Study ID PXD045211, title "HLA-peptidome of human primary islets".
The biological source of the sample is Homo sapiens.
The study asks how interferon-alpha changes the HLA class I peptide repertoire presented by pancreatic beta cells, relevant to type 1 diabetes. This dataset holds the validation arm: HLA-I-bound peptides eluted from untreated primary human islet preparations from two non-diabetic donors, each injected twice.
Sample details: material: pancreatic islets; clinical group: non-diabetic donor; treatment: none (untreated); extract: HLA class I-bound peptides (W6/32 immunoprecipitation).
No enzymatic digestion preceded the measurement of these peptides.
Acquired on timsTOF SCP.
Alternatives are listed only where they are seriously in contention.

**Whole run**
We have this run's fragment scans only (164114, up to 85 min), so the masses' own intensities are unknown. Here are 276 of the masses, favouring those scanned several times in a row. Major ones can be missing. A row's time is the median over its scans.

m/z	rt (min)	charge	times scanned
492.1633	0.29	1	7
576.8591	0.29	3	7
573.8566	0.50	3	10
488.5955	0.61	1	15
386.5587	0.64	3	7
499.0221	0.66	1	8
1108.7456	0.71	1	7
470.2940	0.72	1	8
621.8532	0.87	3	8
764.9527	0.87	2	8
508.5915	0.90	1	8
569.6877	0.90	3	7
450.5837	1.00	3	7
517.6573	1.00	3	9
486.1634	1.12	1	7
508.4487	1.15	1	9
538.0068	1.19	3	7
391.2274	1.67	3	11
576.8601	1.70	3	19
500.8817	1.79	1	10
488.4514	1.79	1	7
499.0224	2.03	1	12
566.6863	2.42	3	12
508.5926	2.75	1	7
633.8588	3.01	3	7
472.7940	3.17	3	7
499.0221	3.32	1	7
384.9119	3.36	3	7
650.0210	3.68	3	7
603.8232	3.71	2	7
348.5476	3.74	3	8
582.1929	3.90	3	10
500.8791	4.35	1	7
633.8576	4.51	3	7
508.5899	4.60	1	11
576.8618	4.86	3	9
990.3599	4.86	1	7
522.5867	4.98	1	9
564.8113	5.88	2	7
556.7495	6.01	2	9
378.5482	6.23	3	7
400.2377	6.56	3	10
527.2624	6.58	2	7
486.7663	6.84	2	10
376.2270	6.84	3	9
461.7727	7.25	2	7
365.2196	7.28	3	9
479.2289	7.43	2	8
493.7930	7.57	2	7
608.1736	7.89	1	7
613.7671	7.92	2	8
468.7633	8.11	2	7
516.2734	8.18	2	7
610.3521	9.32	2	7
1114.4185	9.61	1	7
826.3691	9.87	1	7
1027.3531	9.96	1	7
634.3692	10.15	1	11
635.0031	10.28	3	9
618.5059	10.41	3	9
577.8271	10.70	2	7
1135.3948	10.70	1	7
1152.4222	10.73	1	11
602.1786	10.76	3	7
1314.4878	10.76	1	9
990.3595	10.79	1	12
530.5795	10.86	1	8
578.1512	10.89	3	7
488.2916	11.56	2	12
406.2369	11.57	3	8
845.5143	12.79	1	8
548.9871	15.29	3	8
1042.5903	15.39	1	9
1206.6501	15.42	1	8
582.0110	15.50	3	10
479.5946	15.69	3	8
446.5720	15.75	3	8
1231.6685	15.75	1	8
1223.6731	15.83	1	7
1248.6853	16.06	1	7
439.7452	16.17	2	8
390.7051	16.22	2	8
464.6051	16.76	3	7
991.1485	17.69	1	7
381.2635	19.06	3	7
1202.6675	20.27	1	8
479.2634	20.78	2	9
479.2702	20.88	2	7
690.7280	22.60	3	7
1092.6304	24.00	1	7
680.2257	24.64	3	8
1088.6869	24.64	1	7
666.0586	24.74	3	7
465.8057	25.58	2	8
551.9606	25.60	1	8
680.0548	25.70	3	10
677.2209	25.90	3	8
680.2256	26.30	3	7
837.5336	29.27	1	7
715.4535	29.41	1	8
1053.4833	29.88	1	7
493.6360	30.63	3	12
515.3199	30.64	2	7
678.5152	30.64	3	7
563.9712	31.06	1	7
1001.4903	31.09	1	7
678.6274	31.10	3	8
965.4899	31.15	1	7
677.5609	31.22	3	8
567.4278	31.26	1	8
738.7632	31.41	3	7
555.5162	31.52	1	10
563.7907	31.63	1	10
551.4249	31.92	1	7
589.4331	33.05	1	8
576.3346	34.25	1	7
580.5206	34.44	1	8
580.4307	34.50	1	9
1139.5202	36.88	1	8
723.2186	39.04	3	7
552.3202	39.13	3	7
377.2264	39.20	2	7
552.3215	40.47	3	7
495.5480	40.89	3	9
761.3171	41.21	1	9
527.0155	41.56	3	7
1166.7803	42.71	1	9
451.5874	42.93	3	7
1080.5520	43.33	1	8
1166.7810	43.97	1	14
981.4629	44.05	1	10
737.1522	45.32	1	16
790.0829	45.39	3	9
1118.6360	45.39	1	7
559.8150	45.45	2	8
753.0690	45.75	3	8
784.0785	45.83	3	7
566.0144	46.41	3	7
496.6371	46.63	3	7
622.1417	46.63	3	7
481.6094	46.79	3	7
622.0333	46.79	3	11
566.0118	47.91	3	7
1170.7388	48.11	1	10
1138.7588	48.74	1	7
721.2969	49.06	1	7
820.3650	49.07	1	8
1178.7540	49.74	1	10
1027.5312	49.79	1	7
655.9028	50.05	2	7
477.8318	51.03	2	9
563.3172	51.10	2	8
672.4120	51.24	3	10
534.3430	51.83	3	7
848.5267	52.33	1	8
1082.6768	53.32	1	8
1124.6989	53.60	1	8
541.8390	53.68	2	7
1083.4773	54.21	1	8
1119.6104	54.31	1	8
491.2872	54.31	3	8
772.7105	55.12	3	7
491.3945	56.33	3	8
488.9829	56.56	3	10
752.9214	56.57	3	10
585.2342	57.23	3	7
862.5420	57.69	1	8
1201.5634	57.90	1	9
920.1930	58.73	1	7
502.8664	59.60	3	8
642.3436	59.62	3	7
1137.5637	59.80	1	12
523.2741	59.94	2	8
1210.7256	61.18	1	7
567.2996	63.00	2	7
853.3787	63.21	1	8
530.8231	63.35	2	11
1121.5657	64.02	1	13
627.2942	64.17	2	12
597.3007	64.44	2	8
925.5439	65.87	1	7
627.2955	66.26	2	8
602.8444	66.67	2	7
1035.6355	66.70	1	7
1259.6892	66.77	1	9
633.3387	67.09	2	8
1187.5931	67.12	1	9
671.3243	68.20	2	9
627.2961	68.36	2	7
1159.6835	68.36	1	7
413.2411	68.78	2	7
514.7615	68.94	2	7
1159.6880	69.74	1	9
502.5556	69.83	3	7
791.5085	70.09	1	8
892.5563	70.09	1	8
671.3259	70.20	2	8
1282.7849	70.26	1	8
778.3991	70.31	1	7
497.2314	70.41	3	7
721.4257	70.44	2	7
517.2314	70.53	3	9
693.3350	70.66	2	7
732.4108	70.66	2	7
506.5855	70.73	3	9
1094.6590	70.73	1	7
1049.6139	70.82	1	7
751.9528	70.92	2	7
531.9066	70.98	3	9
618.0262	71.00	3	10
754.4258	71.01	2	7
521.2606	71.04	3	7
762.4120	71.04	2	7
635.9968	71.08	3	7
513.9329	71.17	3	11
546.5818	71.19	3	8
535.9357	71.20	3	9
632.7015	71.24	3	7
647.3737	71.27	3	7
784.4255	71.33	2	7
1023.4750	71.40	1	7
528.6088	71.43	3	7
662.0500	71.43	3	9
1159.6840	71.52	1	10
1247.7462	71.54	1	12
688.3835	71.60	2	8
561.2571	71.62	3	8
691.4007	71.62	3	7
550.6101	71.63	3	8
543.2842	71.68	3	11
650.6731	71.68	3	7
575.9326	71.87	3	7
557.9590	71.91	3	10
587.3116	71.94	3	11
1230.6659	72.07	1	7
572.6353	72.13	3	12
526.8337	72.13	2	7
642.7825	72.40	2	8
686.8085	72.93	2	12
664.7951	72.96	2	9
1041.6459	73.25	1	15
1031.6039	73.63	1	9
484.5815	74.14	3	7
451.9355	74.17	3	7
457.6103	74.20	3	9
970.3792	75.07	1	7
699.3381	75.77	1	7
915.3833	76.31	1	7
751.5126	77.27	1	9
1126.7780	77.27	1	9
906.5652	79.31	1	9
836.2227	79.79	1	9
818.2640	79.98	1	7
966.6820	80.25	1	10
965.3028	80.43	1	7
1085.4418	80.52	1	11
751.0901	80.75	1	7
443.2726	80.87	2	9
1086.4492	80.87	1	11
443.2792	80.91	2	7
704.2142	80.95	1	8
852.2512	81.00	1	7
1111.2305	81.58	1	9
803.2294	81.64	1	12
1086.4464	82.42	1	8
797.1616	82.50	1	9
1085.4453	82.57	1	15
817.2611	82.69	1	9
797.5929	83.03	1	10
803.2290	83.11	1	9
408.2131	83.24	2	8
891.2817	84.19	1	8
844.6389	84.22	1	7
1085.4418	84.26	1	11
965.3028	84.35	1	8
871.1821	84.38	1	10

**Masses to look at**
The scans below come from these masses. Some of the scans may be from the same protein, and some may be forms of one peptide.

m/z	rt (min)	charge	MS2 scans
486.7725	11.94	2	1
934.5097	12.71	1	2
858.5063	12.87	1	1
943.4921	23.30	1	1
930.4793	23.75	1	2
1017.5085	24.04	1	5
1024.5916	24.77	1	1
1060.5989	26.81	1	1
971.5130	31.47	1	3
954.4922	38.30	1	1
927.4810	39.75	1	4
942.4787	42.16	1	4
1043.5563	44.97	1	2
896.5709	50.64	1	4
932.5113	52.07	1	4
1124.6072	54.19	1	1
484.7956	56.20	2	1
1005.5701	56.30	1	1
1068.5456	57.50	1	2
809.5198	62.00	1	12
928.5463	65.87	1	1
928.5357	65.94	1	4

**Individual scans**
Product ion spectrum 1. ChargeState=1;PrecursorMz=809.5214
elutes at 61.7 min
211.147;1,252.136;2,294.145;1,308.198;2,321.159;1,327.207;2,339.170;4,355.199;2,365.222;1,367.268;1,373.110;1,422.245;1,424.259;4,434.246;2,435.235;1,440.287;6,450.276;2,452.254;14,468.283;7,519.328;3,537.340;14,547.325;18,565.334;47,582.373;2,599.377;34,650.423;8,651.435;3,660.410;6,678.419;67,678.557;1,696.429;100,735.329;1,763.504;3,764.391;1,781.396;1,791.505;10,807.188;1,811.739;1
Peptide: IPPGSILL
Est. probability: 0.50
Alternatives: IPPGSILI, 0.50
The sequence fits with Ile and with Leu.
Source protein: cAMP-regulated phosphoprotein 21 (ARPP21, Q9UBL0) (or a close relative)
Peak annotations for the leading candidate: 696.429 = y7, 678.419 = b7, 565.334 = b6, 599.377 = y6, 547.325 = b6-H2O, 452.254 = b5, 537.340 = a6, 791.505 = prec-H2O, 650.423 = a7, 468.283 = PGSIL internal, 660.410 = b7-H2O, 424.259 = a5, 339.170 = PPGS internal, 651.435 = a7 13C, 252.136 = PPG internal, 434.246 = b5-H2O, 355.199 = PGSI internal, 308.198 = b3, 365.222 = b4, 211.147 = b2

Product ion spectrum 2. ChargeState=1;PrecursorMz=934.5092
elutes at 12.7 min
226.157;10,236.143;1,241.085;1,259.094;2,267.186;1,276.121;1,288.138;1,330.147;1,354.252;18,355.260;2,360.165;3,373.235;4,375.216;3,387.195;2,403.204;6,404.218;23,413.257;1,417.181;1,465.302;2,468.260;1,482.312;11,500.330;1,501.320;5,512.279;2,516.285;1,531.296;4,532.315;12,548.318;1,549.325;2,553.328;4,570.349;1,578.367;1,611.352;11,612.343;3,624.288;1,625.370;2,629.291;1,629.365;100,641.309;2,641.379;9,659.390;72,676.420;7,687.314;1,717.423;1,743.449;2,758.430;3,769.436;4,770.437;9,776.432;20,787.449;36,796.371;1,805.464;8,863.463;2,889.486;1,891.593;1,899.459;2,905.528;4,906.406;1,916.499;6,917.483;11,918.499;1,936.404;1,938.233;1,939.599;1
Peptide: ASFPKKQE
Est. probability: 0.99
Source protein: Cytochrome c oxidase subunit 7A2, mitochondrial (COX7A2, P14406)
Peak annotations: 629.365 = y5, 659.390 = b6, 787.449 = b7, 404.218 = y3, 776.432 = y6, 354.252 = PKK internal, 532.315 = y4, 482.312 = PKKQ internal, 917.483 = prec-NH3, 611.352 = y5-H2O, 226.157 = PK internal, 641.379 = b6-H2O, 770.437 = b7-NH3, 403.204 = b4, 916.499 = prec-H2O, 501.320 = FPKK internal, 769.436 = b7-H2O, 531.296 = b5, 758.430 = y6-H2O, 612.343 = y5-NH3, 355.260 = PKK internal 13C, 863.463 = y7, 918.499 = prec-NH3 13C, 276.121 = y2

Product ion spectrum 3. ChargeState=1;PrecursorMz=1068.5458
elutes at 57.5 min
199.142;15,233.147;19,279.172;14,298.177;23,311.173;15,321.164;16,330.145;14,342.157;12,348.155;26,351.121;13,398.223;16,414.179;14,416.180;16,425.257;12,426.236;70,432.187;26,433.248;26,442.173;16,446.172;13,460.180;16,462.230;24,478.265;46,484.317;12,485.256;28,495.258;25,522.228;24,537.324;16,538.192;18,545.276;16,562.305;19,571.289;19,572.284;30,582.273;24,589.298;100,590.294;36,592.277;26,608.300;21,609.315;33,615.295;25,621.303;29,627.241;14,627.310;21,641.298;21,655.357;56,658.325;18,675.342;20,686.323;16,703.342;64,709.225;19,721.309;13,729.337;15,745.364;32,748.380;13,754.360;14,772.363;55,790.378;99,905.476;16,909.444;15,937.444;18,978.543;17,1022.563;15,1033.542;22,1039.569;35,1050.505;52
Peptide: YPSLQNSFI
Est. probability: 0.99
Source protein: Protein transport protein Sec24A (SEC24A, O95486)
Peak annotations: 589.298 = b5, 790.378 = b7, 426.236 = PSLQ internal, 703.342 = b6, 772.363 = b7-H2O, 590.294 = y5-H2O, 348.155 = b3, 462.230 = y4-H2O, 298.177 = PSL internal, 608.300 = y5, 627.310 = PSLQNS internal, 675.342 = a6, 571.289 = b5-H2O, 937.444 = b8, 686.323 = b6-NH3, 905.476 = y8, 909.444 = a8, 330.145 = QNS internal, 279.172 = y2

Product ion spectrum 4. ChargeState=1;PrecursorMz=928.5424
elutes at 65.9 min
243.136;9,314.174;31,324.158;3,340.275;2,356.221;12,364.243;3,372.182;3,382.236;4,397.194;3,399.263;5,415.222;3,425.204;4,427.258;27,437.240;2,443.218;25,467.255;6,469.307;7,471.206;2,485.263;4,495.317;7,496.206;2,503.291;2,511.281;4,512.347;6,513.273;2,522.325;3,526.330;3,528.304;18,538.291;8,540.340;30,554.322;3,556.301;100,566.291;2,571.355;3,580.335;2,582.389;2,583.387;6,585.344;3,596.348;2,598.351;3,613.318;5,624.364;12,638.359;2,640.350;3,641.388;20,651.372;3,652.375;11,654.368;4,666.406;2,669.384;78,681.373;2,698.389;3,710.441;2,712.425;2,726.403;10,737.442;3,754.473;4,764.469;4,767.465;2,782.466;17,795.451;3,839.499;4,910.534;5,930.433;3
Peptide: IEALELLGA
Est. probability: 0.90
Alternatives: LEALLELQ, 0.10
Another sequence also explains some of the peaks.
Source protein: Protein fem-1 homolog B (FEM1B, Q9UK73)
Peak annotations for the leading candidate: 556.301 = b5, 669.384 = b6, 314.174 = b3, 427.258 = b4, 443.218 = EALE internal, 641.388 = a6, 528.304 = a5, 782.466 = b7, 356.221 = LEL internal, 243.136 = b2, 538.291 = b5-H2O, 469.307 = LELL internal, 910.534 = prec-H2O, 399.263 = a4, 754.473 = a7, 839.499 = b8, 764.469 = b7-H2O, 651.372 = b6-H2O

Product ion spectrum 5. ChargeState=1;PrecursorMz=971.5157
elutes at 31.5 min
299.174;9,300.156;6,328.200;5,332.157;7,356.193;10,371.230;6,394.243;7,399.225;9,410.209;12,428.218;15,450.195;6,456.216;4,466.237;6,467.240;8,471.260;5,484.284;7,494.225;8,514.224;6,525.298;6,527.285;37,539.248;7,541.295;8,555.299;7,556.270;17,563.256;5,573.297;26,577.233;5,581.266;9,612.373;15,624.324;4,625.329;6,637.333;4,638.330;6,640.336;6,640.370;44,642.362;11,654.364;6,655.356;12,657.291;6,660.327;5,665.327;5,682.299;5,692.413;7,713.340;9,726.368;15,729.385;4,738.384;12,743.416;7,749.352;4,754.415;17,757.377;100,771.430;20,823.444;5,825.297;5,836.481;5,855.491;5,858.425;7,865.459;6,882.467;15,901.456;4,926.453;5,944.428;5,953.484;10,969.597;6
Peptide: VEAVQLNQA
Est. probability: 0.95
Source protein: Short-chain dehydrogenase/reductase 3 (DHRS3, O75911)
Peak annotations: 640.370 = b6, 527.285 = b5, 573.297 = y5, 556.270 = y5-NH3, 754.415 = b7, 726.368 = y7-NH3, 882.467 = b8, 612.373 = a6, 428.218 = y4-NH3, 356.193 = QLN internal, 399.225 = b4, 299.174 = AVQ internal, 332.157 = y3, 743.416 = y7, 371.230 = a4, 300.156 = b3

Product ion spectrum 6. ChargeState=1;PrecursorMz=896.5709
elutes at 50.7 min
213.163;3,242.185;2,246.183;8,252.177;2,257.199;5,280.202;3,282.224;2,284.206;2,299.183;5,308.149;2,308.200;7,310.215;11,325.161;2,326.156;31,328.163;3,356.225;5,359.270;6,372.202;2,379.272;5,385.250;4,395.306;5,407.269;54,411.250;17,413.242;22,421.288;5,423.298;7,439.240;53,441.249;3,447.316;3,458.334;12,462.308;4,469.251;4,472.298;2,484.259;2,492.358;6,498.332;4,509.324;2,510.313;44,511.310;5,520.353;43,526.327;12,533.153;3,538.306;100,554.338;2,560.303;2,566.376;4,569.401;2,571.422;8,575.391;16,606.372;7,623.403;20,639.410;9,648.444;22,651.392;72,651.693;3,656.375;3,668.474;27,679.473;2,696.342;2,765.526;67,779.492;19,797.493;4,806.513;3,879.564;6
Peptide: MPPLVIKV
Est. probability: 0.99
Source protein: Myoferlin (MYOF, Q9NZM1)
Peak annotations: 538.306 = b5, 651.392 = b6, 765.526 = y7, 407.269 = PPLV internal, 439.240 = b4, 510.313 = a5, 520.353 = PPLVI internal, 326.156 = b3, 668.474 = y6, 648.444 = PPLVIK internal, 623.403 = a6, 779.492 = b7, 411.250 = a4, 458.334 = y4, 310.215 = PLV internal, 571.422 = y5, 246.183 = y2, 308.200 = PPL internal, 423.298 = PLVI internal, 359.270 = y3, 511.310 = a5 13C, 213.163 = LV internal, 242.185 = IK internal

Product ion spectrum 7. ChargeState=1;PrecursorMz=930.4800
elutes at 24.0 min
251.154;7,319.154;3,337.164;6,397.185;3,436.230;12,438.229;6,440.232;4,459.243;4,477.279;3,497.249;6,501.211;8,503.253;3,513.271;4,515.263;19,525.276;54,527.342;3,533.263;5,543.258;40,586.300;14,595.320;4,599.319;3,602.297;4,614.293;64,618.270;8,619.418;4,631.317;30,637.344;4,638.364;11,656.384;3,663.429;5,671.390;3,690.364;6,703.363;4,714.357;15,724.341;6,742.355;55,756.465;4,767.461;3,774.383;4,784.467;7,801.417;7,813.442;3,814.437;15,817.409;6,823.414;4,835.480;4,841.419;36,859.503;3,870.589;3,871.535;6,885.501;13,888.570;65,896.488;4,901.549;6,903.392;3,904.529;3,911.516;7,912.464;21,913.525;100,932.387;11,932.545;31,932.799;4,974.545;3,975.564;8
Peptide: EYIHAQVA
Est. probability: 0.98
Source protein: Peptidyl-prolyl cis-trans isomerase FKBP9 (FKBP9, O95302) (or a close relative)
Peak annotations: 614.293 = b5, 742.355 = b6, 525.276 = y5, 543.258 = b4, 841.419 = b7, 912.464 = prec-H2O, 515.263 = a4, 714.357 = a6, 586.300 = a5, 436.230 = HAQV internal, 638.364 = y6, 801.417 = y7, 724.341 = b6-H2O, 337.164 = HAQ internal, 823.414 = b7-H2O

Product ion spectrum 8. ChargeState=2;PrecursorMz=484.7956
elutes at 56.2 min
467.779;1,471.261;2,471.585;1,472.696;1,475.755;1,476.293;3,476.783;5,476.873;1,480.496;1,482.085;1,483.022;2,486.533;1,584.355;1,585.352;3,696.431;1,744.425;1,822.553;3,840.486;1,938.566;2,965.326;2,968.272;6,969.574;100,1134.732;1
Peptide: no confident match

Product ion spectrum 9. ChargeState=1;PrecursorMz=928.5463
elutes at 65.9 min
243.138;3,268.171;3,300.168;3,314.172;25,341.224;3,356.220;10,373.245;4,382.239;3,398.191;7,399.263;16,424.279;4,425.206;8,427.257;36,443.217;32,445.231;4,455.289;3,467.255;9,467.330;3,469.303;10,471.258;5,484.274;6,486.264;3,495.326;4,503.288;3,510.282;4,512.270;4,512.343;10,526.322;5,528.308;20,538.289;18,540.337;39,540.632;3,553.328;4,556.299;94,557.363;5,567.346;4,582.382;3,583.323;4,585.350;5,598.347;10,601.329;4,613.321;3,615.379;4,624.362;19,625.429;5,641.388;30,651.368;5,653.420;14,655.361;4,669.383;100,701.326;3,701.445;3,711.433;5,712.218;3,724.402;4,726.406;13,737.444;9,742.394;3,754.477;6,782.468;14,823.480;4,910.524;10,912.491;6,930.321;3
Same precursor as scan 4 and at about the same time. The peaks in common include scan 4's b2, b3, b4, b5, b6 and b7.
Peptide: IEALELLGA
Est. probability: 0.99
Source protein: Protein fem-1 homolog B (FEM1B, Q9UK73)
Peak annotations: 669.383 = b6, 556.299 = b5, 427.257 = b4, 443.217 = EALE internal, 641.388 = a6, 314.172 = b3, 528.308 = a5, 538.289 = b5-H2O, 399.263 = a4, 782.468 = b7, 910.524 = prec-H2O, 356.220 = LEL internal, 469.303 = LELL internal, 754.477 = a7, 484.274 = y5-H2O, 651.368 = b6-H2O, 615.379 = y6, 373.245 = y4, 243.138 = b2

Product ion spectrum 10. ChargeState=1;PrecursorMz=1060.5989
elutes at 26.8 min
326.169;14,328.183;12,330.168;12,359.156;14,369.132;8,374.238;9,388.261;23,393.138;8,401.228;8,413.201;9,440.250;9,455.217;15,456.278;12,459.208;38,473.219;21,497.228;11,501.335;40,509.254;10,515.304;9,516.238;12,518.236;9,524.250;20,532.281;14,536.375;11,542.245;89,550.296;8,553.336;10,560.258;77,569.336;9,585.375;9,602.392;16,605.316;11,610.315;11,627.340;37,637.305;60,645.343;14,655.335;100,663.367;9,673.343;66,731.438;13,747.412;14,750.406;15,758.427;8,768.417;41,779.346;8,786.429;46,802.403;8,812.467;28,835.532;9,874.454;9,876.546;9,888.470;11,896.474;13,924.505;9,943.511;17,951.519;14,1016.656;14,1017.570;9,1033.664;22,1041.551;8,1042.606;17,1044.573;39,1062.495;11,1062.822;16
Peptide: SLEETIIQK
Est. probability: 0.99
Source protein: Golgi-specific brefeldin A-resistance guanine nucleotide exchange factor 1 (GBF1, Q92538)
Peak annotations: 655.335 = b6-H2O, 542.245 = b5-H2O, 560.258 = b5, 673.343 = b6, 786.429 = b7, 768.417 = b7-H2O, 501.335 = y4, 459.208 = b4, 388.261 = y3, 602.392 = y5, 645.343 = a6, 731.438 = y6, 896.474 = b8-H2O, 456.278 = TIIQ internal, 330.168 = b3, 585.375 = y5-NH3, 758.427 = a7

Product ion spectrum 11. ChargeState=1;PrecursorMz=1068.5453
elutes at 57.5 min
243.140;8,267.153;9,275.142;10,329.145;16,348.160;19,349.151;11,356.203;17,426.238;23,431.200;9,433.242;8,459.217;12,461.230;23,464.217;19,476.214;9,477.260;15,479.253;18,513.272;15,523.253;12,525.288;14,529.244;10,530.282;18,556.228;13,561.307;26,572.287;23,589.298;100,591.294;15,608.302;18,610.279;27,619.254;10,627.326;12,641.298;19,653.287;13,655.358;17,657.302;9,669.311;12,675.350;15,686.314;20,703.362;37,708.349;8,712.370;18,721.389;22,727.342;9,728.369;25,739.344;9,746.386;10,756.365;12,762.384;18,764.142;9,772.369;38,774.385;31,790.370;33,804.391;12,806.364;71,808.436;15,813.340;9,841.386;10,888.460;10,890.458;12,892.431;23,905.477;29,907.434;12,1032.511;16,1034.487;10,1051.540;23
The same precursor as scan 3 and at about the same time. Shared peaks include scan 3's b3, b5, b7, y5 and y8.
Peptide: YPSLQNSFI
Est. probability: 0.99
Source protein: Protein transport protein Sec24A (SEC24A, O95486)
Peak annotations: 589.298 = b5, 772.369 = b7-H2O, 703.362 = b6, 790.370 = b7, 905.477 = y8, 561.307 = a5, 461.230 = b4, 572.287 = b5-NH3, 426.238 = PSLQ internal, 1051.540 = prec-NH3, 721.389 = y6, 686.314 = b6-NH3, 348.160 = b3, 762.384 = a7, 608.302 = y5, 591.294 = y5-NH3, 808.436 = y7, 675.350 = a6, 349.151 = NSF internal, 888.460 = y8-NH3, 433.242 = a4

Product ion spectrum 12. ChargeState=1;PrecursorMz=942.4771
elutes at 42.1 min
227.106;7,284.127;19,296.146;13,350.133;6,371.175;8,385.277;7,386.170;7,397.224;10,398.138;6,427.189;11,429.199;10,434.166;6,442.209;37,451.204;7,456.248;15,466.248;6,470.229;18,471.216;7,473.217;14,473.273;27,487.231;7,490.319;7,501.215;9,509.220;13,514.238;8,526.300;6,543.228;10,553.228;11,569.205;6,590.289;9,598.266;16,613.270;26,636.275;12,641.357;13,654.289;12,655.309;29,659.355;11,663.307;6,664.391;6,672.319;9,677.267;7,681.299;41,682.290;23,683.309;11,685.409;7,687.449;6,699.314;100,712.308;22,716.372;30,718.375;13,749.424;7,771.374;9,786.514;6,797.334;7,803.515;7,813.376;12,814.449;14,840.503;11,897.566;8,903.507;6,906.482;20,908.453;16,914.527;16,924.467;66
Peptide: PEGWQTPK
Est. probability: 0.95
Source protein: Small ribosomal subunit protein mS38 (AURKAIP1, Q9NWT8)
Peak annotations: 699.314 = b6, 924.467 = prec-H2O, 681.299 = b6-H2O, 716.372 = y6, 473.273 = y4, 682.290 = b6-NH3, 284.127 = b3, 598.266 = b5, 456.248 = y4-NH3, 473.217 = GWQT internal, 641.357 = y5-H2O, 659.355 = y5, 501.215 = EGWQ internal, 227.106 = b2

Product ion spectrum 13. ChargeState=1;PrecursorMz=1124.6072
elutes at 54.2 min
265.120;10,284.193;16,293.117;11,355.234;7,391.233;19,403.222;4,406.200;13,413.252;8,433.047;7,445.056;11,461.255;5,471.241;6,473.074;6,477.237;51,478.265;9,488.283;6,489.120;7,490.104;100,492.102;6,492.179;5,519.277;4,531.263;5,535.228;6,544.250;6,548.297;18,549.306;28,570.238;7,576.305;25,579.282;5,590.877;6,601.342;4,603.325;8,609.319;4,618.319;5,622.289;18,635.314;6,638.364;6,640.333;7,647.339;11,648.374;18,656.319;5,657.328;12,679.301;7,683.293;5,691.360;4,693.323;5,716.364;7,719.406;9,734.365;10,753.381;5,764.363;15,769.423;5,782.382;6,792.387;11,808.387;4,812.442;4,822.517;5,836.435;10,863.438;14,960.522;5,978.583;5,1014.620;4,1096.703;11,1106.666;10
Peptide: YELAVASFPK
Est. probability: 0.99
Source protein: Cytochrome c oxidase subunit 7A2, mitochondrial (COX7A2, P14406)
Peak annotations: 477.237 = b4, 549.306 = y5, 576.305 = b5, 391.233 = y3, 648.374 = y6, 284.193 = LAV internal, 863.438 = b8-H2O, 406.200 = b3, 647.339 = b6, 293.117 = b2, 734.365 = b7, 265.120 = a2, 478.265 = y4, 719.406 = y7, 716.364 = b7-H2O, 355.234 = LAVA internal

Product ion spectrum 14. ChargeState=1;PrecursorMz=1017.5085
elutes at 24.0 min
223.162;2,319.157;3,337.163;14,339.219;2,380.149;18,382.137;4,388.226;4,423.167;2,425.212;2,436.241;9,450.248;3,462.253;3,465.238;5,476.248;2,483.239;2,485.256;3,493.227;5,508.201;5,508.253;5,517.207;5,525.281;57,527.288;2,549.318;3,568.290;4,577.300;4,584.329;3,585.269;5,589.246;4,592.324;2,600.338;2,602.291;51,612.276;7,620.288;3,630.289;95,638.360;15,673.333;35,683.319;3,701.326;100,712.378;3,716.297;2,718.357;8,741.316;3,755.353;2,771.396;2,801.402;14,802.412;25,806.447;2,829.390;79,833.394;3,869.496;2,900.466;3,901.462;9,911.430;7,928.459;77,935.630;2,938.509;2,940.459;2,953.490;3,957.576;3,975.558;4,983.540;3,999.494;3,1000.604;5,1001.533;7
Relative to scan 7, this peptide measures about 87.03 Da heavier. Recurring here: that scan's y5 and y6. Shifted by that mass: that scan's b4 to 630.289 (b5 here), b5 to 701.326 (b6 here), b6 to 829.390 (b7 here), b7 to 928.459 (b8 here).
Peptide: SEYIHAQVA
Est. probability: 0.99
Source protein: Peptidyl-prolyl cis-trans isomerase FKBP9 (FKBP9, O95302) (or a close relative)
Peak annotations: 701.326 = b6, 630.289 = b5, 829.390 = b7, 928.459 = b8, 525.281 = y5, 602.291 = a5, 673.333 = a6, 380.149 = b3, 638.360 = y6, 801.402 = a7, 337.163 = HAQ internal, 612.276 = b5-H2O, 911.430 = b8-NH3, 493.227 = b4, 465.238 = a4, 508.253 = y5-NH3, 388.226 = y4, 683.319 = b6-H2O, 485.256 = YIHA internal, 900.466 = a8, 450.248 = IHAQ internal, 999.494 = prec-H2O

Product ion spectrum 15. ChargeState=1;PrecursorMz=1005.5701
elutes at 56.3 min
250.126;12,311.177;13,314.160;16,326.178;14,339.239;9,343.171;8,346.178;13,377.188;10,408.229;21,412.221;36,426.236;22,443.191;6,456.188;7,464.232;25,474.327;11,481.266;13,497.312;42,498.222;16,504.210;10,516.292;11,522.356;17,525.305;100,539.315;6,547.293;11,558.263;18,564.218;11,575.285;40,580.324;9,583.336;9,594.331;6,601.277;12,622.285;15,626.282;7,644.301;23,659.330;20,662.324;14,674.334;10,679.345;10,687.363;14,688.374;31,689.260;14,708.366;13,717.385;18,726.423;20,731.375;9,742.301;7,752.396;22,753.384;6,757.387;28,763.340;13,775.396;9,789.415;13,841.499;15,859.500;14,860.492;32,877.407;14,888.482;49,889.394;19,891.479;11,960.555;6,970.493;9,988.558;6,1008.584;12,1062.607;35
Peptide: LPSQVYSLV
Est. probability: 0.95
Source protein: Homeodomain-interacting protein kinase 1 (HIPK1, Q86Z02)
Peak annotations: 525.305 = b5, 888.482 = b8, 497.312 = a5, 575.285 = PSQVY internal, 412.221 = PSQV internal, 860.492 = a8, 688.374 = b6, 757.387 = b7-H2O, 426.236 = b4, 408.229 = b4-H2O, 662.324 = PSQVYS internal, 481.266 = y4, 580.324 = y5, 775.396 = b7

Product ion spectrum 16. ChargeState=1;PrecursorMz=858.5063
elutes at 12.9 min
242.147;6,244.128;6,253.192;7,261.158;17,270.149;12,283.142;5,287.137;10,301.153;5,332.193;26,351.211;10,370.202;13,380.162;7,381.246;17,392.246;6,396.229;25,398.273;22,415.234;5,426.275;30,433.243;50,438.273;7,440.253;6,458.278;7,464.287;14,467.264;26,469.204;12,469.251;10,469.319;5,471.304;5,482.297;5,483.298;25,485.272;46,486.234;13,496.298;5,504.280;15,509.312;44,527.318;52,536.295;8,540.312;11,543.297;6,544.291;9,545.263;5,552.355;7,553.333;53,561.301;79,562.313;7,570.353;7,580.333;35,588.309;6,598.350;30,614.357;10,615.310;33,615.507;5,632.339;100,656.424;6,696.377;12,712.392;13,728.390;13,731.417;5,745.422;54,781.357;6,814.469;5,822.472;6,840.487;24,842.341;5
Peptide: ILAGATANK
Est. probability: 0.99
Source protein: Probable thioesterase PNKD (PNKD, Q8N490)
Peak annotations: 632.339 = y7, 561.301 = y6, 745.422 = y8, 527.318 = b6, 433.243 = y4, 509.312 = b6-H2O, 615.310 = y7-NH3, 598.350 = b7, 426.275 = b5, 332.193 = y3, 840.487 = prec-H2O, 398.273 = a5, 261.158 = y2, 504.280 = y5, 728.390 = y8-NH3, 712.392 = b8, 287.137 = TAN internal, 562.313 = y6 13C, 543.297 = y6-H2O, 244.128 = ATA internal, 242.147 = LAG internal, 415.234 = y4-H2O, 301.153 = AGAT internal

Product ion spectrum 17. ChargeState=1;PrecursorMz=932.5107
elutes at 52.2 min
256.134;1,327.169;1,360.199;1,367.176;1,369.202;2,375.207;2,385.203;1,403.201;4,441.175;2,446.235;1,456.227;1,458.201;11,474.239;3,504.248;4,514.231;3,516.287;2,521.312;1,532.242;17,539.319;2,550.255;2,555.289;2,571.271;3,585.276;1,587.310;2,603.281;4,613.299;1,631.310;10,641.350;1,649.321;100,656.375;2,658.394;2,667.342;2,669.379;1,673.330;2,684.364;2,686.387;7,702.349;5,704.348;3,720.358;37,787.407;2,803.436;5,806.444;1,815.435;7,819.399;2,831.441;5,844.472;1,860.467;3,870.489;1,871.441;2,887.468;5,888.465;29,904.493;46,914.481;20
Peptide: IVAPGTFEV
Est. probability: 0.99
Source protein: Interleukin enhancer-binding factor 2 (ILF2, Q12905)
Peak annotations: 649.321 = y6, 720.358 = y7, 532.242 = PGTFE internal, 631.310 = y6-H2O, 815.435 = b8, 686.387 = b7, 702.349 = y7-H2O, 403.201 = PGTF internal, 658.394 = a7, 539.319 = b6, 327.169 = APGT internal, 256.134 = PGT internal, 521.312 = b6-H2O

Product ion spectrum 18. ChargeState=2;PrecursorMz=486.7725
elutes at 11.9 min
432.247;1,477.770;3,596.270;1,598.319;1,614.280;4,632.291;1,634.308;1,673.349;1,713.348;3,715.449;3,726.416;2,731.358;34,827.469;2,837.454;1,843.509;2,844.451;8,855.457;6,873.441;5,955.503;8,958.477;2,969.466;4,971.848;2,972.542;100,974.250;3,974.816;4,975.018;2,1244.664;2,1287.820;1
Peptide: KLPSDGKEV
Est. probability: 0.99
Source protein: Tandem C2 domains nuclear protein (TC2N, Q8N9U0)
Peak annotations: 972.542 = prec, 731.358 = y7, 844.451 = y8, 855.457 = b8, 614.280 = PSDGKE internal, 477.770 = prec-H2O++, 713.348 = y7-H2O, 827.469 = a8, 726.416 = b7, 432.247 = y4, 634.308 = y6, 598.319 = b6, 837.454 = b8-H2O

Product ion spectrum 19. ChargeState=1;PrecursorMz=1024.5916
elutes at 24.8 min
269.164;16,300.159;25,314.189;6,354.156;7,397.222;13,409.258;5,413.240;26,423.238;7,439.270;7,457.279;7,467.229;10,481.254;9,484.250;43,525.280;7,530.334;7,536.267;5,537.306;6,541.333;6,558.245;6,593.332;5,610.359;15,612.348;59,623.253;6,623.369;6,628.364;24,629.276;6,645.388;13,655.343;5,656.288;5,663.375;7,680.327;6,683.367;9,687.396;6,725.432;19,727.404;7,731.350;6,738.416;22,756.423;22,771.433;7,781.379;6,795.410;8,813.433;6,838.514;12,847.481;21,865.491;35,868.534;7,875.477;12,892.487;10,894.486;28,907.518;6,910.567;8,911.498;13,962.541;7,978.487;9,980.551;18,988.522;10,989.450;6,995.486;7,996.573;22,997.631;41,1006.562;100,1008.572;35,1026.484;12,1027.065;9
Peptide: DALLKSQHI
Est. probability: 0.99
Source protein: Short-chain dehydrogenase/reductase 3 (DHRS3, O75911)
Peak annotations: 1006.562 = prec-H2O, 612.348 = y5, 484.250 = y4, 413.240 = b4, 300.159 = b3, 628.364 = b6, 738.416 = b7-H2O, 756.423 = b7, 725.432 = y6, 269.164 = y2, 610.359 = b6-H2O, 397.222 = y3, 838.514 = y7, 875.477 = b8-H2O, 467.229 = y4-NH3, 481.254 = KSQH internal, 457.279 = LKSQ internal, 541.333 = b5

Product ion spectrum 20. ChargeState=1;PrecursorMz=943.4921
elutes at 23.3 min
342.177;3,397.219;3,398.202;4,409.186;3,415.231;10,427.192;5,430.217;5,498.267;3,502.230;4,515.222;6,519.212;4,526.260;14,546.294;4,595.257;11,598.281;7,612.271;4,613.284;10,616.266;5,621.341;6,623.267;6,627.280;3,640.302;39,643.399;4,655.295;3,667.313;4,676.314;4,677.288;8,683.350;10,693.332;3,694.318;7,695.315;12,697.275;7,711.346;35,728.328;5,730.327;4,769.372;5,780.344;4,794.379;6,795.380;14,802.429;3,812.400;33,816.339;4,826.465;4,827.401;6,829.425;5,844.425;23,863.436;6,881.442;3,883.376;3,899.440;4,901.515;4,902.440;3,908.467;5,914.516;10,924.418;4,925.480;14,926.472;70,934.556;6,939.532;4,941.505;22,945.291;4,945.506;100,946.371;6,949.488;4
Peptide: VPNSQNATI
Est. probability: 0.95
Source protein: Tandem C2 domains nuclear protein (TC2N, Q8N9U0)
Peak annotations: 926.472 = prec-NH3, 640.302 = b6, 711.346 = b7, 812.400 = b8, 844.425 = y8, 526.260 = b5, 795.380 = b8-NH3, 925.480 = prec-H2O, 683.350 = a7, 694.318 = b7-NH3, 623.267 = b6-NH3, 827.401 = y8-NH3, 794.379 = b8-H2O, 427.192 = PNSQ internal, 730.327 = y7-NH3, 612.271 = PNSQNA internal, 398.202 = b4, 546.294 = y5, 693.332 = b7-H2O, 498.267 = a5

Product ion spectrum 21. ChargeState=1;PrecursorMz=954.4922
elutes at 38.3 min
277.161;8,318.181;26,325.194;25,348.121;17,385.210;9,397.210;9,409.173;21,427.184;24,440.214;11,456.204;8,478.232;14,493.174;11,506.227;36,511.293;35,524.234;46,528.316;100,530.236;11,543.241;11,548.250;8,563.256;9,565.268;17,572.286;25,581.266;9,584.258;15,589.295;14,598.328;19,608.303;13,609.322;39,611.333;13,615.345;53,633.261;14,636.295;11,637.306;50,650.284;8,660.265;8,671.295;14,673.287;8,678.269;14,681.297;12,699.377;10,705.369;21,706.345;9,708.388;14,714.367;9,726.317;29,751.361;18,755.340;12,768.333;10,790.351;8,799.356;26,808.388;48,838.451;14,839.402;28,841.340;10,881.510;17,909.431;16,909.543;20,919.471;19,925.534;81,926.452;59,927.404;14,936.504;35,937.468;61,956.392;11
Peptide: (-17.03)-QIDSPLNGK
Est. probability: 0.99
Source protein: Vascular cell adhesion protein 1 (VCAM1, P19320)
Peak annotations: 528.316 = y5, 937.468 = prec-NH3, 615.345 = y6, 808.388 = b8, 524.234 = b5, 506.227 = b5-H2O, 511.293 = y5-NH3, 318.181 = y3, 427.184 = b4, 409.173 = b4-H2O, 598.328 = y6-NH3, 751.361 = b7

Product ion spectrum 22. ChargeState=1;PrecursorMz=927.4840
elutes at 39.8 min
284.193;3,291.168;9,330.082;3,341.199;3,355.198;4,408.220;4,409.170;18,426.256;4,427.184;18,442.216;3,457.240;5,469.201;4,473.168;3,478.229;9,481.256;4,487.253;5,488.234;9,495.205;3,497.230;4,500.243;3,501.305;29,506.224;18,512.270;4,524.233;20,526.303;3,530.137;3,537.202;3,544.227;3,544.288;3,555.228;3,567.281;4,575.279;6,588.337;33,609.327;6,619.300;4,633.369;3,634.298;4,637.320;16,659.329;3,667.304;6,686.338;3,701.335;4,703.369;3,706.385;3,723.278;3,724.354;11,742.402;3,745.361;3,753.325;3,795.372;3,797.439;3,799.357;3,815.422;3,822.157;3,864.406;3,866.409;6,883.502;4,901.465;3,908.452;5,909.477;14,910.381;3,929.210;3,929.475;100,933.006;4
Peptide: (-17.03)-QIDSPLSGK
Est. probability: 0.99
Source protein: Vascular cell adhesion protein 1 (VCAM1, P19320)
Peak annotations: 588.337 = y6, 501.305 = y5, 524.233 = b5, 409.170 = b4-H2O, 506.224 = b5-H2O, 427.184 = b4, 637.320 = b6, 909.477 = prec-H2O, 724.354 = b7, 291.168 = y3, 609.327 = a6, 355.198 = PLSG internal, 703.369 = y7, 686.338 = y7-NH3

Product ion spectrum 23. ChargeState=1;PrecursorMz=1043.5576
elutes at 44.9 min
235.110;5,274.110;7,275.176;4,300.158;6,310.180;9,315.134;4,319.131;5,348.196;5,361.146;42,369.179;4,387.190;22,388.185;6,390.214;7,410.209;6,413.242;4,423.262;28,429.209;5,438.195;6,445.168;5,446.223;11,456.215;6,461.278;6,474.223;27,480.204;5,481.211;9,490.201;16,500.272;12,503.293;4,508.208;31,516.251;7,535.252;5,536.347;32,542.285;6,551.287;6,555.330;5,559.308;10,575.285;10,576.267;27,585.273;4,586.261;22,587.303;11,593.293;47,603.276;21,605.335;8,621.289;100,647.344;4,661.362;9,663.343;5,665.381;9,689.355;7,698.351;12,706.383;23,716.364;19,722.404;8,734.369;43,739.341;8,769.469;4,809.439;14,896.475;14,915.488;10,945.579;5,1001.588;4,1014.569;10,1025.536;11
Peptide: FSSGELIYK
Est. probability: 0.99
Source protein: Tandem C2 domains nuclear protein (TC2N, Q8N9U0)
Peak annotations: 621.289 = b6, 593.293 = a6, 734.369 = b7, 361.146 = b4-H2O, 536.347 = y4, 508.208 = b5, 423.262 = y3, 706.383 = a7, 387.190 = SGEL internal, 603.276 = b6-H2O, 716.364 = b7-H2O, 490.201 = b5-H2O, 896.475 = y8, 809.439 = y7, 1025.536 = prec-H2O, 665.381 = y5, 310.180 = y2, 722.404 = y6, 300.158 = GEL internal, 235.110 = b2, 480.204 = a5, 413.242 = GELI internal

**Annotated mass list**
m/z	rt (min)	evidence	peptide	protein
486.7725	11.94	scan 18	KLPSDGKEV	TC2N
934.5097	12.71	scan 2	ASFPKKQE	COX7A2
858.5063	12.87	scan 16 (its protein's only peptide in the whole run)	ILAGATANK	PNKD (rests on one peptide)
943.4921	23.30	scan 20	VPNSQNATI	TC2N
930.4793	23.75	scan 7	EYIHAQVA	FKBP9 (or a close relative)
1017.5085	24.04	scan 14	SEYIHAQVA	FKBP9 (or a close relative)
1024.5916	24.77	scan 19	DALLKSQHI	DHRS3
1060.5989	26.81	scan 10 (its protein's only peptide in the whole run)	SLEETIIQK	GBF1 (rests on one peptide)
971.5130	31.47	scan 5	VEAVQLNQA	DHRS3
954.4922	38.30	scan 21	(-17.03)-QIDSPLNGK	VCAM1
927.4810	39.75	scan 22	(-17.03)-QIDSPLSGK	VCAM1
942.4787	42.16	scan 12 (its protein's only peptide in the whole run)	PEGWQTPK	AURKAIP1 (rests on one peptide)
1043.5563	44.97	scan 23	FSSGELIYK	TC2N
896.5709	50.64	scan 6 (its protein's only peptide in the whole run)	MPPLVIKV	MYOF (rests on one peptide)
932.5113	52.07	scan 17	IVAPGTFEV	ILF2
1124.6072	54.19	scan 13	YELAVASFPK	COX7A2
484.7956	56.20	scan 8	unknown	-
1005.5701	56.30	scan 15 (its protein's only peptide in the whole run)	LPSQVYSLV	HIPK1 (rests on one peptide)
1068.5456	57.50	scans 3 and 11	YPSLQNSFI	SEC24A
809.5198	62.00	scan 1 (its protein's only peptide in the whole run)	IPPGSILL (I or L uncertain)	ARPP21 (or a close relative) (rests on one peptide)
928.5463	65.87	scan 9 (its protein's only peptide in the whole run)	IEALELLGA	FEM1B (rests on one peptide)
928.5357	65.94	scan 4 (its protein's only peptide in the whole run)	IEALELLGA	FEM1B (rests on one peptide)

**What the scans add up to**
- Scans 2 and 13: 2 peptides of Cytochrome c oxidase subunit 7A2, mitochondrial (COX7A2, P14406). These scans cover residues 71-83 of its 83 residues.
- Scans 5 and 19: 2 peptides of Short-chain dehydrogenase/reductase 3 (DHRS3, O75911). These scans cover residues 138-146 and 251-259 of its 302 residues.
- Scans 7 and 14: 2 peptides of Peptidyl-prolyl cis-trans isomerase FKBP9 (FKBP9, O95302). These scans cover residues 514-522 of its 570 residues. Each could also come from a close relative.
- Scans 18, 20 and 23: 3 peptides of Tandem C2 domains nuclear protein (TC2N, Q8N9U0). These scans cover residues 33-41, 65-73 and 396-404 of its 490 residues.
- Scans 21 and 22: 2 peptides of Vascular cell adhesion protein 1 (VCAM1, P19320). These scans cover residues 62-70 and 350-358 of its 739 residues.